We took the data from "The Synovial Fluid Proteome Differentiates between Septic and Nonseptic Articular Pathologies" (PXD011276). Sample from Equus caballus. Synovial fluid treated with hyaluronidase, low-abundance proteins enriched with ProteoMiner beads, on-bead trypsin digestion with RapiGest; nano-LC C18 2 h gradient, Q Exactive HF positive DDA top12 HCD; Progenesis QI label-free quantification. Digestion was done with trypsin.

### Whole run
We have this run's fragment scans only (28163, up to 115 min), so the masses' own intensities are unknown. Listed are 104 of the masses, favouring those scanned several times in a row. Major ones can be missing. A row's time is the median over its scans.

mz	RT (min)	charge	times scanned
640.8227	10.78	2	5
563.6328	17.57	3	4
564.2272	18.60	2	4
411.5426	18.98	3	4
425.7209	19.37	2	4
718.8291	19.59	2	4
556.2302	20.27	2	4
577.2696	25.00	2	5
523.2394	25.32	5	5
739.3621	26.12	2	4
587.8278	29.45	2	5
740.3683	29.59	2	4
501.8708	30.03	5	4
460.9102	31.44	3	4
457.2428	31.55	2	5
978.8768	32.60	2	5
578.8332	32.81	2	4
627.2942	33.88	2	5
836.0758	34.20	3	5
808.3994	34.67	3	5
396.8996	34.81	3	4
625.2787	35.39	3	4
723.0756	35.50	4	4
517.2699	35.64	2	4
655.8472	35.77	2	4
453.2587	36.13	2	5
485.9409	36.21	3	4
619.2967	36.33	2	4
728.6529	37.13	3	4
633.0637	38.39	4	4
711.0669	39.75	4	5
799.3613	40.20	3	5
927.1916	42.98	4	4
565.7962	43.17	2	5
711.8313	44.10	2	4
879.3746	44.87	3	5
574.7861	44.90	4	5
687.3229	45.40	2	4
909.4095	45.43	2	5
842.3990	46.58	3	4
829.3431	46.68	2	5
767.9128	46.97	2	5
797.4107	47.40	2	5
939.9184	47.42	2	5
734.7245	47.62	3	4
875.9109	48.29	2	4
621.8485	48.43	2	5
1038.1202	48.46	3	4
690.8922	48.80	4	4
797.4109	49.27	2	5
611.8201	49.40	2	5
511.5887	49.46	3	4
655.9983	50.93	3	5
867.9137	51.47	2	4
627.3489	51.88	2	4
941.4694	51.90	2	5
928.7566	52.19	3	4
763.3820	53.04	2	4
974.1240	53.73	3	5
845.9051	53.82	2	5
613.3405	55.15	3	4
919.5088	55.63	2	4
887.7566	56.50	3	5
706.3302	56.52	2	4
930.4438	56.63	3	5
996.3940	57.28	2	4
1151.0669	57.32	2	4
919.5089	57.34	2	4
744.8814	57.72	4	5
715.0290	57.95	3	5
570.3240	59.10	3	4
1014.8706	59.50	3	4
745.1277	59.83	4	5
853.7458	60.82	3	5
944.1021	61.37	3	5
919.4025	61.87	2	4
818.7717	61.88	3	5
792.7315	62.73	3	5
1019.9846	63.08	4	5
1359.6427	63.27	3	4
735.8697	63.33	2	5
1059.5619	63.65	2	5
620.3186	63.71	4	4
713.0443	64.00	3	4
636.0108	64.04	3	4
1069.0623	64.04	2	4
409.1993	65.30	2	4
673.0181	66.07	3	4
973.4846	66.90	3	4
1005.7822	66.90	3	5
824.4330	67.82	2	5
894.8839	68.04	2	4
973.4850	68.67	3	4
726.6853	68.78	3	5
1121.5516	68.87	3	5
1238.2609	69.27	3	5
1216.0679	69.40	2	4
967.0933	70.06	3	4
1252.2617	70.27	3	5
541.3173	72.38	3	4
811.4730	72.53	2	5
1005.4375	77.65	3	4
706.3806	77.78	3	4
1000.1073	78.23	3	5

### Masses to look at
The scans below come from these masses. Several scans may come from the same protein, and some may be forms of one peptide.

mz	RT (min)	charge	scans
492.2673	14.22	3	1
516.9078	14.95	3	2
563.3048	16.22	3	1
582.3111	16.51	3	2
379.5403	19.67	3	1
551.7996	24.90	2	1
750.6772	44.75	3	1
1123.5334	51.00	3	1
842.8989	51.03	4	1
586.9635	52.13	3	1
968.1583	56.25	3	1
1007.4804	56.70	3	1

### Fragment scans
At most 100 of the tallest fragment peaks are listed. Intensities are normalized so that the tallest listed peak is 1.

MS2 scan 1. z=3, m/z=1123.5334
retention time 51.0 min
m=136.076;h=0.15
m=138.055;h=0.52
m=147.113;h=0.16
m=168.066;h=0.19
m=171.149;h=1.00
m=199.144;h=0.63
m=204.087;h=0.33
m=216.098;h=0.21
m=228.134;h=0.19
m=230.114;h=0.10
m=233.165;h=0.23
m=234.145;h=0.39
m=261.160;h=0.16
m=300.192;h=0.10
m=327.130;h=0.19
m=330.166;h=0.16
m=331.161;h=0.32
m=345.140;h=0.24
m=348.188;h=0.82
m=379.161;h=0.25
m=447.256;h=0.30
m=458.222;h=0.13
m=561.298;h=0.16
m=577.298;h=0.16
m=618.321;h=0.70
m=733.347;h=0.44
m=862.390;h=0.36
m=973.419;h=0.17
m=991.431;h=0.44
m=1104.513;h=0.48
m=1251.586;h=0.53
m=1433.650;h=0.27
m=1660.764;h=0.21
Peaks accounted for:
ion	m/z
y1 +K	147.113
y2 +S	234.145
y3 +N	348.188
y4 +V	447.256
y5 +N	561.298
y6 +G	618.321
y7 +D	733.347
y8 +E	862.390
y9 +E	991.431
y10 +L	1104.513
y11 +F	1251.586
b2 +VV	199.144
b3 +T	300.192
b5 +NY	577.298
b13	1433.650
b15 +NL	1660.764
y3-17	331.161
y9-18	973.419
a2	171.149
internal-TN	216.098
internal-NL	228.134
internal-QT	230.114
internal-IF-28	233.165
internal-IF	261.160
internal-QTD-18	327.130
internal-TDI	330.166
internal-QTD	345.140
internal-TNY	379.161
internal-LQTD	458.222
immonium Y	136.076
ID: VVTNYFSAHDNNANLQTDIFLEEDGNVNSK, probability 0.99
Source protein: Coagulation factor XIII A chain (F13A1, F6UZI2)

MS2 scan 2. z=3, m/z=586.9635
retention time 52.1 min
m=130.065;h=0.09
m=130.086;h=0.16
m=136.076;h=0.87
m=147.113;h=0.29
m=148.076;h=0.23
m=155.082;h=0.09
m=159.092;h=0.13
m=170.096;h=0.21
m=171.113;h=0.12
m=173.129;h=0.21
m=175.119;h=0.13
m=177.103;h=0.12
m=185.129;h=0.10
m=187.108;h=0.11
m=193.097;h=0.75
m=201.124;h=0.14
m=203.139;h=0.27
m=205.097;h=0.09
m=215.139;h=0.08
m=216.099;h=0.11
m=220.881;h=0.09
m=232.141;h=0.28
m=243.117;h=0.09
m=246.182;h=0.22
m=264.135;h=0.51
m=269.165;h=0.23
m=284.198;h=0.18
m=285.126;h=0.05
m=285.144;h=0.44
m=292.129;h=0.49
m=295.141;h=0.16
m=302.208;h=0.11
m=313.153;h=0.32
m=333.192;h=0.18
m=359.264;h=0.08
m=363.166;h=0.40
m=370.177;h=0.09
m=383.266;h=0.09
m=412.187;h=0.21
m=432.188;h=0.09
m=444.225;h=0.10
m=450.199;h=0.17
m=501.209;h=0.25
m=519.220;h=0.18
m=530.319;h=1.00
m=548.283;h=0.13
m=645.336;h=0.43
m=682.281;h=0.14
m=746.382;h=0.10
Peaks accounted for:
ion	m/z
y1 +K	147.113
y2 +W	333.192
y4 +SQ	548.283
y5 +P	645.336
y6 +T	746.382
b2 +[+57.0215]-YA	292.129
b3 +A	363.166
b4 +S	450.199
y1-17	130.086
y3-17	444.225
b4-18	432.188
b5-18	519.220
b6-18	682.281
a1	193.097
a2	264.135
internal-LS-28	173.129
internal-LS	201.124
internal-LT	215.139
internal-SQ	216.099
internal-PSQ-18	295.141
internal-PSQ	313.153
immonium Y	136.076
immonium W	159.092
ID: [+57.0215]-YAASSYLSLTPSQWK, probability 0.75; none of these, probability 0.25
Source protein: Immmunoglobulin lambda light chain variable region (IGL, A0A0A1E981), if the peptide is right

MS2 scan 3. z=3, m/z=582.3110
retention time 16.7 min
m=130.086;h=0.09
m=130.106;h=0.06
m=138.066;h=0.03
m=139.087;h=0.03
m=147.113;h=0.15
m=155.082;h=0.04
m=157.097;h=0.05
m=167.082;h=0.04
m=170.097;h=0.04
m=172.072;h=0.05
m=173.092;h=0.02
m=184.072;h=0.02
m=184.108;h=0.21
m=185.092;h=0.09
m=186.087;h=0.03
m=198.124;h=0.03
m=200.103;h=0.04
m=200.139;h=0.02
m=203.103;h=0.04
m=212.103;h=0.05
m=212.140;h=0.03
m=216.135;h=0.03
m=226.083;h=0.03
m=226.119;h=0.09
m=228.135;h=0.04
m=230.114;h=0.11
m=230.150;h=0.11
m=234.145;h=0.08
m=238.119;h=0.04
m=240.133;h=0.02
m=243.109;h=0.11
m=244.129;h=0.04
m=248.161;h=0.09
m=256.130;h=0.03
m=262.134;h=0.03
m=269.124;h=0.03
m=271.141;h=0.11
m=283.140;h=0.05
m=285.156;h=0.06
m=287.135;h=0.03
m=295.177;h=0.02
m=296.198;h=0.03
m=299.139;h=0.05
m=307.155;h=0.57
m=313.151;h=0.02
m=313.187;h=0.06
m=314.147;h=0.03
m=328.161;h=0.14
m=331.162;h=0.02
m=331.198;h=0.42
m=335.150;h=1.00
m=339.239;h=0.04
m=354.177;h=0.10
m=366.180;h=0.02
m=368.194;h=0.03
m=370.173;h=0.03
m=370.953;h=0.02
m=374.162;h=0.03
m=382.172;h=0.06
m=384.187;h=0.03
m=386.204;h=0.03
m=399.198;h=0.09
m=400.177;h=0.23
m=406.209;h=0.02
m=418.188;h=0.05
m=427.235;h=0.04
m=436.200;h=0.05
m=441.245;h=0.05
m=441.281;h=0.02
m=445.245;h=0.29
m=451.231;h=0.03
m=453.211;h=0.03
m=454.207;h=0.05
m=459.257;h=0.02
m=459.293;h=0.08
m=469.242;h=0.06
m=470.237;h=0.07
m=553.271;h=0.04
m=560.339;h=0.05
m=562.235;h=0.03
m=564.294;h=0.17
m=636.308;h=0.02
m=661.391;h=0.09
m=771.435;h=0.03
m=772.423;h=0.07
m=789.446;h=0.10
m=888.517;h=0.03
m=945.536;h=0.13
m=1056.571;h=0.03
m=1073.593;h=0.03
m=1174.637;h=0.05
Peaks accounted for:
ion	m/z
y1 +K	147.113
y2 +S	234.145
y3 +P	331.198
y4 +K	459.293
y4^2	230.150
y5 +T	560.339
y6 +T	661.391
y7 +Q	789.446
y8 +V	888.517
y9 +G	945.536
y10 +Q	1073.593
y11 +T	1174.637
b1 +[+57.0215]-V	157.097
b2 +N	271.141
b3 +G	328.161
b4 +A	399.198
b5 +A	470.237
y1-17	130.086
y2-18	216.135
y3-18	313.187
y4-18	441.281
y7-18	771.435
y7-17	772.423
y10-17	1056.571
b4-17	382.172
b5-17	453.211
b6-18	553.271
internal-GAA	200.103
internal-AAT-18	226.119
internal-NGA	243.109
internal-AAT	244.129
internal-TQG-18	269.124
internal-QGV	285.156
internal-TQG	287.135
internal-TTQ-18	313.151
internal-NGAA	314.147
internal-TTQ	331.162
internal-TQGV	386.204
internal-QTTK	459.257
ID: [+57.0215]-VNGAATTQGVQTTKPSK, probability 0.75; none of these, probability 0.25
Source protein: Immmunoglobulin lambda light chain variable region (IGL, A0A0A1E981), if the peptide is right

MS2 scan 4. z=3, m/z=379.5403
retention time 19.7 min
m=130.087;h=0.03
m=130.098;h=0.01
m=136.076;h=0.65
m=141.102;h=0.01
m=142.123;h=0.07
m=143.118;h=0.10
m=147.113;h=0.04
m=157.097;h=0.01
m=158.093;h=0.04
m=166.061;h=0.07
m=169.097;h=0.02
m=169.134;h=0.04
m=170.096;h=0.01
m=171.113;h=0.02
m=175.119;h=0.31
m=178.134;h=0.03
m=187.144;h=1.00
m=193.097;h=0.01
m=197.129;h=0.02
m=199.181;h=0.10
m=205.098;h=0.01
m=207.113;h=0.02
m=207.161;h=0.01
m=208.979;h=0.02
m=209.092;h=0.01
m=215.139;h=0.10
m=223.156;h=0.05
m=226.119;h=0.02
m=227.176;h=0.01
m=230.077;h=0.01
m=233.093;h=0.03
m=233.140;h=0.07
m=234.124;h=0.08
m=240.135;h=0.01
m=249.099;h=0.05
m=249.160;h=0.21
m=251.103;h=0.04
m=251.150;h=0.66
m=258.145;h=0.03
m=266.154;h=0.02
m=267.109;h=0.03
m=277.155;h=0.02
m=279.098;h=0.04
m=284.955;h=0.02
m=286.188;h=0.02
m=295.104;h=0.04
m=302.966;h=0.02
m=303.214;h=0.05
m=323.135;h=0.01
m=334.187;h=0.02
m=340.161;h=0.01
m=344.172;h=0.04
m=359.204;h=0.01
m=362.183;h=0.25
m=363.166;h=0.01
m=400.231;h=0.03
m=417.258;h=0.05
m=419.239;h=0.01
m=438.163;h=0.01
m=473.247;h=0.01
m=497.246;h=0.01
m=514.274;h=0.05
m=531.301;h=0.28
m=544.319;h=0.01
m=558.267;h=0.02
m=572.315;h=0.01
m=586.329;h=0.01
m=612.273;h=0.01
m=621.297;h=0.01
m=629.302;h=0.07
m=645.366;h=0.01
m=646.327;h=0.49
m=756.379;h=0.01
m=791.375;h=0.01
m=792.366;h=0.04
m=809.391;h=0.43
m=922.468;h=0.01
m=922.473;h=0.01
Peaks accounted for:
ion	m/z
y1 +R	175.119
y2 +K	303.214
y3 +N	417.258
y4 +N	531.301
y4^2	266.154
y5 +N[+0.9840]	646.327
y6 +Y	809.391
y7 +I	922.473
b2 +TL	215.139
y1-17	158.093
y2-17	286.188
y3-17	400.231
y4-17	514.274
y5-17	629.302
y6-17	792.366
b2-18	197.129
a2	187.144
internal-LI-28	199.181
internal-LI	227.176
internal-N[+0.9840]N	230.077
internal-IY-28	249.160
internal-YN[+0.9840]-28	251.103
internal-IY	277.155
internal-YN[+0.9840]	279.098
immonium Y	136.076
ID: TLIYN[+0.9840]NNKR, probability 0.99
Source protein: a variant or close relative of Immmunoglobulin lambda light chain variable region (IGL, A0A0A1E981)

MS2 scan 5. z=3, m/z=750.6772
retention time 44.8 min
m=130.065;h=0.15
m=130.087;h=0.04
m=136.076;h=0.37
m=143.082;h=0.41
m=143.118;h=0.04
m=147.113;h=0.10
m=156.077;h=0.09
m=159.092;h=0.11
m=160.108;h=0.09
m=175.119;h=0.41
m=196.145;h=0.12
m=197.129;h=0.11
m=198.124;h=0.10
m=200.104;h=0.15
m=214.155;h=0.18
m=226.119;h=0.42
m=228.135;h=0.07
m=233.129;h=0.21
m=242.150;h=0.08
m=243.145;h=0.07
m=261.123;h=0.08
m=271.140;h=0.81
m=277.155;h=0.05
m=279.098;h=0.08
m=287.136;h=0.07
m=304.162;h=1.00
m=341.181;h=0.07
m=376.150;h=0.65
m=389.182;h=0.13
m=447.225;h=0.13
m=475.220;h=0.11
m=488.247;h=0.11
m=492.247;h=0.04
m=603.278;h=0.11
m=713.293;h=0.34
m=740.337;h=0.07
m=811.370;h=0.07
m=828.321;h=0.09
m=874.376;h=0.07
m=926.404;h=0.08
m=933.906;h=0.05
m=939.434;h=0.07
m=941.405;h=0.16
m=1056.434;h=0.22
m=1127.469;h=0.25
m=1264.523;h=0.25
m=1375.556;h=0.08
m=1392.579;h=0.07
Peaks accounted for:
ion	m/z
y1 +R	175.119
y2 +E	304.162
y5 +YMD	713.293
y6 +D	828.321
y7 +I	941.405
y8 +D	1056.434
y9 +A	1127.469
y10 +H	1264.523
y11 +Q	1392.579
y15^2	933.906
b2 +AA	143.082
b3 +Q	271.140
y2-17	287.136
y11-17	1375.556
a3	243.145
internal-AQ	200.104
internal-QL-28	214.155
internal-VQ	228.135
internal-PY-28	233.129
internal-QL	242.150
internal-PY	261.123
internal-YD	279.098
internal-PYD	376.150
internal-PYDV	475.220
internal-PYDVQ	603.278
internal-PYDVQH	740.337
immonium Y	136.076
ID: AAQLPYDVQHADIDYMDER, probability 0.99
Source protein: Maltase-glucoamylase (MGAM, A0A3Q2LDB5)

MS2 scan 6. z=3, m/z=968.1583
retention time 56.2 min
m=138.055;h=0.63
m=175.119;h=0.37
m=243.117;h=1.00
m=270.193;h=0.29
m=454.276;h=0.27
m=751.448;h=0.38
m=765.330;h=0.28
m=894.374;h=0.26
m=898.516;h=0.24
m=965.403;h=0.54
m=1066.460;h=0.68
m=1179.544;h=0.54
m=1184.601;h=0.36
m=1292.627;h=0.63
Peaks accounted for:
ion	m/z
y1 +R	175.119
y6	765.330
y7 +E	894.374
y8 +A	965.403
y9 +T	1066.460
y10 +L	1179.544
y11 +L	1292.627
b2 +RL	270.193
b4 +PS	454.276
b7 +PSL	751.448
b8 +F	898.516
b11 +GND	1184.601
ID: RLPSPSLFGNDVNNVLLTAEC[+57.0215]QTSNR, probability 0.90
Source protein: Maltase-glucoamylase (MGAM, A0A3Q2LDB5)

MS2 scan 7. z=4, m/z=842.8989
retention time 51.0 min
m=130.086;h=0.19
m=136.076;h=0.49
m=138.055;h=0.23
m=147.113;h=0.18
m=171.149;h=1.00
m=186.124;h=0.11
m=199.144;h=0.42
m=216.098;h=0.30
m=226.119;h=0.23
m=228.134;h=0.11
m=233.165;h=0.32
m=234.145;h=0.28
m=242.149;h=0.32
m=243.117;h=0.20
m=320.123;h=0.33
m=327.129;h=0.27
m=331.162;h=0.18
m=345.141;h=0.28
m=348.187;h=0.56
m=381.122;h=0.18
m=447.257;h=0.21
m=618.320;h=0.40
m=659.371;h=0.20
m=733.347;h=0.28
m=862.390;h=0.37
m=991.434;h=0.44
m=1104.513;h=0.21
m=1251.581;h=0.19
The same neutral mass as scan 1, at another charge and at about the same time. The peaks in common include scan 1's y3, y4, y6, y7, y8, y9, y10 and y11.
Peaks accounted for:
ion	m/z
y1 +K	147.113
y2 +S	234.145
y3 +N	348.187
y4 +V	447.257
y6 +GN	618.320
y7 +D	733.347
y8 +E	862.390
y9 +E	991.434
y10 +L	1104.513
y11 +F	1251.581
b2 +VV	199.144
y1-17	130.086
y3-17	331.162
a2	171.149
internal-TN	216.098
internal-NL	228.134
internal-LQ	242.149
internal-QTD-18	327.129
internal-QTD	345.141
immonium Y	136.076
ID: VVTNYFSAHDNNANLQTDIFLEEDGNVNSK, probability 0.90
Source protein: Coagulation factor XIII A chain (F13A1, F6UZI2)

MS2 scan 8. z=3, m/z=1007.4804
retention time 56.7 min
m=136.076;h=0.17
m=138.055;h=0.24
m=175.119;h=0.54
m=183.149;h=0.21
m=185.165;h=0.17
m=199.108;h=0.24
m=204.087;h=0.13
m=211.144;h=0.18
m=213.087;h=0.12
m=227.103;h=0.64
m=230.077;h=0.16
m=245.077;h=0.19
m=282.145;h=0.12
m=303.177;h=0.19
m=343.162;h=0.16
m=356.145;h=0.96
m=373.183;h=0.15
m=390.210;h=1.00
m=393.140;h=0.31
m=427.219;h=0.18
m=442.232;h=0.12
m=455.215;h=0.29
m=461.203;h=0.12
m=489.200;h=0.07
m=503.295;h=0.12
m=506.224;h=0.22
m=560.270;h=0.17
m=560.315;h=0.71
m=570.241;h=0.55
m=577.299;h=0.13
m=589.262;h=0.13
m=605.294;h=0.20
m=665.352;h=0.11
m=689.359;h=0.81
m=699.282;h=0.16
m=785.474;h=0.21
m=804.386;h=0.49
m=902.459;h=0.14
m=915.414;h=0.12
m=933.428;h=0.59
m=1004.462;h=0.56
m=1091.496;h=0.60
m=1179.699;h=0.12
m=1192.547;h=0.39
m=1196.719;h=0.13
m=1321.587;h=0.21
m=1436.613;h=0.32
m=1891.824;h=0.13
Peaks accounted for:
ion	m/z
y1 +R	175.119
y2 +Q	303.177
y3 +S	390.210
y4 +I	503.295
y5 +G	560.315
y6 +E	689.359
y7 +D	804.386
y8 +E	933.428
y9 +A	1004.462
y10 +S	1091.496
y11 +T	1192.547
y12 +E	1321.587
y13 +D	1436.613
b4	442.232
b5 +Y	605.294
y3-17	373.183
y8-18	915.414
b8-18	902.459
a2	185.165
a5	577.299
internal-PL-28	183.149
internal-TP	199.108
internal-PL	211.144
internal-PE	227.103
internal-DN	230.077
internal-DE	245.077
internal-LDN	343.162
internal-PEE	356.145
internal-DNY	393.140
internal-PEEV	455.215
internal-LDNY	506.224
internal-PEEVD	570.241
internal-PLPEEV	665.352
internal-PEEVDE	699.282
immonium Y	136.076
ID: VLDNYLTTPLPEEVDETSAEDEGISQR, probability 0.99
Source protein: Chloride intracellular channel protein 1 (CLIC1, F6ZHQ5)

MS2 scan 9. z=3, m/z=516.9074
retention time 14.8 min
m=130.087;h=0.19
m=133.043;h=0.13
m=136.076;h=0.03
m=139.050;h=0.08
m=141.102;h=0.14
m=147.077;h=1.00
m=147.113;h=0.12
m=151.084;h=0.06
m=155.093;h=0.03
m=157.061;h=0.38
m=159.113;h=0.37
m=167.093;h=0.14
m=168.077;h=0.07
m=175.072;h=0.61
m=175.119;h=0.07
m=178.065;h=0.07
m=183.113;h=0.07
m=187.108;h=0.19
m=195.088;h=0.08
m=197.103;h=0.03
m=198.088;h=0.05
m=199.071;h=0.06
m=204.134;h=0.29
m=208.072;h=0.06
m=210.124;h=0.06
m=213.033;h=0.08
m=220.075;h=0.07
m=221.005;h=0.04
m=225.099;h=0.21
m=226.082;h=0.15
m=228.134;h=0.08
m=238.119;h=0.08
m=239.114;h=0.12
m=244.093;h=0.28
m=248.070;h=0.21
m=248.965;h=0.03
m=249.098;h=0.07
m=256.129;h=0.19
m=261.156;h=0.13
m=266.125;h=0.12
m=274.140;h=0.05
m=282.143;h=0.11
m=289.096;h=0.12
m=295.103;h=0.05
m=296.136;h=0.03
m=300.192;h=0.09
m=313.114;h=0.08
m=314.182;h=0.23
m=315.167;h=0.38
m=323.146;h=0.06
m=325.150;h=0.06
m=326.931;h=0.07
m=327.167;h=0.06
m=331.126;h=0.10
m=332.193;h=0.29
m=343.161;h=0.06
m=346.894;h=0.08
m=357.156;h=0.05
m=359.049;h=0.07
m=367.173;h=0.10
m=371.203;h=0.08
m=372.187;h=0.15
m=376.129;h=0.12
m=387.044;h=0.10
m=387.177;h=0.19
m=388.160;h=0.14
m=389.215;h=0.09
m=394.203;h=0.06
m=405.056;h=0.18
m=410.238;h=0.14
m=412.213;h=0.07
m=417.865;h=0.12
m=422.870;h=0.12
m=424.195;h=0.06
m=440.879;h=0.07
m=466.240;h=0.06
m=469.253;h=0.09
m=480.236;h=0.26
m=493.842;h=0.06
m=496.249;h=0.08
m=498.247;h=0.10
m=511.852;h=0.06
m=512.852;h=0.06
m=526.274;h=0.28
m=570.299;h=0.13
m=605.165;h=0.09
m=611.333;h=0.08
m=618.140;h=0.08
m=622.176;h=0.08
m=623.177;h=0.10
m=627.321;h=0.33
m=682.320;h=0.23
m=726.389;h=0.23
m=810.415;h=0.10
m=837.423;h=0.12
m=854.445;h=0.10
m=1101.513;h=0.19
Peaks accounted for:
ion	m/z
y1 +K	147.113
y2 +G	204.134
y3 +Q	332.193
y4 +H[+57.0215]	526.274
y5 +T	627.321
y6 +V	726.389
y7 +Q	854.445
y9 +SC[+57.0215]	1101.513
b2 +SS	175.072
y1-17	130.087
y2-17	187.108
y3-18	314.182
y3-17	315.167
y7-17	837.423
b2-18	157.061
b3-18	244.093
b4-18	331.126
a2	147.077
internal-SSV-18	256.129
internal-SSV	274.140
internal-SC[+57.0215]Q	376.129
internal-TH[+57.0215]Q	424.195
immonium C(cam)	133.043
ID: SSSSVSC[+57.0215]QVTH[+57.0215]QGK, probability 0.50; SSSSVSC[+57.0215]QVTHQGK[+57.0215], probability 0.20; none of these, probability 0.30
Source protein: Immmunoglobulin lambda light chain variable region (IGL, A0A0A1E981), if the peptide is right

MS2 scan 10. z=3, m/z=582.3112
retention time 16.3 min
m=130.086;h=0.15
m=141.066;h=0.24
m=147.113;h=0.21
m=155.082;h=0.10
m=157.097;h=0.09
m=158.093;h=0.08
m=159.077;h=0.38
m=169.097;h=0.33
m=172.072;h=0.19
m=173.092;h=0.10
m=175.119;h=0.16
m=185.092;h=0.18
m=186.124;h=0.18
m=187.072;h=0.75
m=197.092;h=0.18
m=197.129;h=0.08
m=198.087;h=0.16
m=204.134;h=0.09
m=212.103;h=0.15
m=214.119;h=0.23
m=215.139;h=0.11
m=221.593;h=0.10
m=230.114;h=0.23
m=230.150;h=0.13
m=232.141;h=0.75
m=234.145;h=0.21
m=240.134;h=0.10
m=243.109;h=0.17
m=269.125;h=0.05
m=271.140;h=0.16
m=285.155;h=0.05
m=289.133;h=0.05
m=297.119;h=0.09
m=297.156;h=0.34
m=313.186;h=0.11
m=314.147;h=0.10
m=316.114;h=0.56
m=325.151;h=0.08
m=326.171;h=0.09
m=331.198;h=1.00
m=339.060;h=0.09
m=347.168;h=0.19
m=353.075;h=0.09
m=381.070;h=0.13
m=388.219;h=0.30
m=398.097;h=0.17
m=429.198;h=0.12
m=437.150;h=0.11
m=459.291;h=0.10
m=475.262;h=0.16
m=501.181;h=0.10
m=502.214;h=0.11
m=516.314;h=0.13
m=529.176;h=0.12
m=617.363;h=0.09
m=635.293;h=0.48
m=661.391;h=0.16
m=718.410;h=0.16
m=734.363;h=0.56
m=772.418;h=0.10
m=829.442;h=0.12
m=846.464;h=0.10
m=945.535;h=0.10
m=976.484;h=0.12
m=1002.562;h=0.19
Peaks accounted for:
ion	m/z
y1 +K	147.113
y2 +S	234.145
y3 +P	331.198
y4 +K[+57.0215]	516.314
y5 +T	617.363
y6 +T	718.410
y7 +Q	846.464
y8 +V	945.535
y9 +G	1002.562
b2 +VN	214.119
b3 +G	271.140
y1-17	130.086
y3-18	313.186
y3-18^2	157.097
y7-17	829.442
b2-17	197.092
b4-17	325.151
a2	186.124
internal-NGA	243.109
internal-QGV	285.155
internal-NGAA	314.147
internal-TTK[+57.0215]	388.219
ID: VNGAATTQGVQTTK[+57.0215]PSK, probability 0.70; none of these, probability 0.30
Source protein: Immmunoglobulin lambda light chain variable region (IGL, A0A0A1E981), if the peptide is right

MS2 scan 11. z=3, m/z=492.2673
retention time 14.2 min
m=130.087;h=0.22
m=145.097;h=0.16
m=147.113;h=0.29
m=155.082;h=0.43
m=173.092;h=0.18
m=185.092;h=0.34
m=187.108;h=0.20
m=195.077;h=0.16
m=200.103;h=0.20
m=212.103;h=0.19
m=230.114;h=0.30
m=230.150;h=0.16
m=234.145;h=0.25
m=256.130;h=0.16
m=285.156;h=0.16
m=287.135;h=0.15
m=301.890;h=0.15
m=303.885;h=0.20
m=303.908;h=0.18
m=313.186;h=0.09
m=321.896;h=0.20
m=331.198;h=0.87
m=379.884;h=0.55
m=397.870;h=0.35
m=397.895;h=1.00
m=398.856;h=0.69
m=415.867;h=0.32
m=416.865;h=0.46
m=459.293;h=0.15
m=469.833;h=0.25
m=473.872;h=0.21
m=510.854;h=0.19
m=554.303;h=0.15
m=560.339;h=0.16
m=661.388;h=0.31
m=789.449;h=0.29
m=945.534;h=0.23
Peaks accounted for:
ion	m/z
y1 +K	147.113
y2 +S	234.145
y3 +P	331.198
y4 +K	459.293
y4^2	230.150
y5 +T	560.339
y6 +T	661.388
y7 +Q	789.449
y9 +GV	945.534
b3 +GAA	200.103
y1-17	130.087
y3-18	313.186
internal-QGV	285.156
internal-TQG	287.135
ID: GAATTQGVQTTKPSK, probability 0.99
Source protein: Immmunoglobulin lambda light chain variable region (IGL, A0A0A1E981)

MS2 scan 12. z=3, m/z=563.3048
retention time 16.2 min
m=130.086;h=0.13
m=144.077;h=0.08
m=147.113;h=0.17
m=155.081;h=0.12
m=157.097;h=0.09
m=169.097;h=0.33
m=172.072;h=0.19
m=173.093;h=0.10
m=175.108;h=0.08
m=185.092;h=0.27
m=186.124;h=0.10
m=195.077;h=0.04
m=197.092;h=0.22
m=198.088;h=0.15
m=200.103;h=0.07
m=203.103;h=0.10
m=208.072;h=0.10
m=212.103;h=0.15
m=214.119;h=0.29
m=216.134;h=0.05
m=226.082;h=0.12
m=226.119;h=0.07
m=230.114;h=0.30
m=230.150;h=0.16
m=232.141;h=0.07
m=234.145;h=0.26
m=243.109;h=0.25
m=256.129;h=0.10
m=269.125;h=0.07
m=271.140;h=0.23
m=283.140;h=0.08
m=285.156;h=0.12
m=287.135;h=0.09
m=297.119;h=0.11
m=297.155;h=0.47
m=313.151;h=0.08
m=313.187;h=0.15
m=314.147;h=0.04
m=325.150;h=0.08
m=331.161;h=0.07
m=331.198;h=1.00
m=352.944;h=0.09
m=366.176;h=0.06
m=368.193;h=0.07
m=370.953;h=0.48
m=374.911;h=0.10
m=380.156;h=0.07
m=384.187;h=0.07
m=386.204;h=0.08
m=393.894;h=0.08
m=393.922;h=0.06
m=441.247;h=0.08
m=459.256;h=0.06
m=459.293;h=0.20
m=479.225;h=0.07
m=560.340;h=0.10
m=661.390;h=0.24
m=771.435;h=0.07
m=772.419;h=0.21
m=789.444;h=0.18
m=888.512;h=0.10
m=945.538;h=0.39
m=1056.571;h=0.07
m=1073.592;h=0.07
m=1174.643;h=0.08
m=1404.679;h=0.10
Against scan 11, the neutral mass is about 213.11 Da heavier. The peaks in common include that scan's y2, y3, y4, y4^2, y5, y6, y7 and y9.
Peaks accounted for:
ion	m/z
y1 +K	147.113
y2 +S	234.145
y3 +P	331.198
y4 +K	459.293
y4^2	230.150
y5 +T	560.340
y6 +T	661.390
y7 +Q	789.444
y8 +V	888.512
y9 +G	945.538
y10 +Q	1073.592
y11 +T	1174.643
b2 +VN	214.119
b3 +G	271.140
y1-17	130.086
y2-18	216.134
y3-18	313.187
y3-18^2	157.097
y7-18	771.435
y7-17	772.419
y10-17	1056.571
b2-17	197.092
b4-17	325.150
a2	186.124
internal-NG-28	144.077
internal-AT-18	155.081
internal-NG	172.072
internal-AT	173.093
internal-TT-28	175.108
internal-PS	185.092
internal-GAA	200.103
internal-TT	203.103
internal-TQ-18	212.103
internal-TQ	230.114
internal-NGA	243.109
internal-TQG-18	269.125
internal-QGV	285.156
internal-TQG	287.135
internal-TTQ-18	313.151
internal-NGAA	314.147
internal-TTQ	331.161
internal-TQGV	386.204
internal-QTTK	459.256
ID: VNGAATTQGVQTTKPSK, probability 0.99
Source protein: Immmunoglobulin lambda light chain variable region (IGL, A0A0A1E981)

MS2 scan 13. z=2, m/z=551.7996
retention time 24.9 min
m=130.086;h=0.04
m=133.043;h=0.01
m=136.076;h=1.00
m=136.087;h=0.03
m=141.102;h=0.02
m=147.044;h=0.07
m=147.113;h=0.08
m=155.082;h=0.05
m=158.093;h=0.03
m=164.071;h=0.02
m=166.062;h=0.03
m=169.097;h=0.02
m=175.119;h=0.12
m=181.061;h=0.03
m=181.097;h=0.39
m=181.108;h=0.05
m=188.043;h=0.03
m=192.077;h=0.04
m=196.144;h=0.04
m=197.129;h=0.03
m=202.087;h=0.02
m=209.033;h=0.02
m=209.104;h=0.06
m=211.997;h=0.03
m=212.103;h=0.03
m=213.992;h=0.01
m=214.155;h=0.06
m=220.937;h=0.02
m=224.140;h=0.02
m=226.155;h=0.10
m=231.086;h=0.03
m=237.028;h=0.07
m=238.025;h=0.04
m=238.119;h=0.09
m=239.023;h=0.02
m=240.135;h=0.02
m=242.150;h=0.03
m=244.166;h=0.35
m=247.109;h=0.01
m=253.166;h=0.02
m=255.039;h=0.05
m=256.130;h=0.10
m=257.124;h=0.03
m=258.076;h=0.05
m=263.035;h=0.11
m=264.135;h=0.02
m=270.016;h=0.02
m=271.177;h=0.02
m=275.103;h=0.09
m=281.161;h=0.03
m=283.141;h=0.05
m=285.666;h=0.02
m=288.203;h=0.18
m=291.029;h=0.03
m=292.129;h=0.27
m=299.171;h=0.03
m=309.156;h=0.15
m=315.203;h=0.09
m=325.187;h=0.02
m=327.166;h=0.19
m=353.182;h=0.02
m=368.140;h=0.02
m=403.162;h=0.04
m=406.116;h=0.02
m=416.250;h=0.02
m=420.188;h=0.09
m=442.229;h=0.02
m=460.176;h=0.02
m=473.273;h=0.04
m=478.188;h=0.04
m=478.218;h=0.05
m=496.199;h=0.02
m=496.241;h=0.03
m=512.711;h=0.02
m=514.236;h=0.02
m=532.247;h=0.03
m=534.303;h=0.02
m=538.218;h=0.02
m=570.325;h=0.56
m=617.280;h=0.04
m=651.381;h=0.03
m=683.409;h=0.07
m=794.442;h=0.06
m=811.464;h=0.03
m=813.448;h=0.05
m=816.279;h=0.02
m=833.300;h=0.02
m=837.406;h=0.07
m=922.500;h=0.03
Peaks accounted for:
ion	m/z
y1 +K	147.113
y2 +P	244.166
y3 +A	315.203
y4 +T	416.250
y5 +G	473.273
y6 +P	570.325
y6^2	285.666
y7 +I	683.409
y8 +Q	811.464
b2 +YQ	292.129
b3 +Q	420.188
y1-17	130.086
y2-18	226.155
y8-17	794.442
y9-17	922.500
b2-17	275.103
b3-17	403.162
a2	264.135
internal-AP-28	141.102
internal-PG	155.082
internal-AP	169.097
internal-QI-28	214.155
internal-PGT-18	238.119
internal-QI	242.150
internal-PGT	256.130
internal-QQ	257.124
internal-PGTA	327.166
immonium Y	136.076
ID: YQQIPGTAPK, probability 0.99
Source protein: Immmunoglobulin lambda light chain variable region (IGL, A0A0A1E981)

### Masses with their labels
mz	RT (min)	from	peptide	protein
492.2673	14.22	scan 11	GAATTQGVQTTKPSK	IGL
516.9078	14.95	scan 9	SSSSVSC[+57.0215]QVTH[+57.0215]QGK (uncertain)	IGL, if the peptide is right
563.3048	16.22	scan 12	VNGAATTQGVQTTKPSK	IGL
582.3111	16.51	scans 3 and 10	[+57.0215]-VNGAATTQGVQTTKPSK (uncertain)	IGL, if the peptide is right
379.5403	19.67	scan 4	TLIYN[+0.9840]NNKR	a variant or close relative of IGL
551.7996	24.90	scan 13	YQQIPGTAPK	IGL
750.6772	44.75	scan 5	AAQLPYDVQHADIDYMDER	MGAM
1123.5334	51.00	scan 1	VVTNYFSAHDNNANLQTDIFLEEDGNVNSK	F13A1
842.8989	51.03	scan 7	VVTNYFSAHDNNANLQTDIFLEEDGNVNSK	F13A1
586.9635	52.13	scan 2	[+57.0215]-YAASSYLSLTPSQWK (uncertain)	IGL, if the peptide is right
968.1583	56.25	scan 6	RLPSPSLFGNDVNNVLLTAEC[+57.0215]QTSNR	MGAM
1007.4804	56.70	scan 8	VLDNYLTTPLPEEVDETSAEDEGISQR	CLIC1

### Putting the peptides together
- Scans 4, 11, 12 and 13: 4 peptides of Immmunoglobulin lambda light chain variable region (IGL, A0A0A1E981) or of its close relatives. Scans 2, 3, 9 and 10 may belong here too.
- Scans 5 and 6: 2 peptides of Maltase-glucoamylase (MGAM, A0A3Q2LDB5). These scans cover residues 185-210 and 430-448 of its 1885 residues.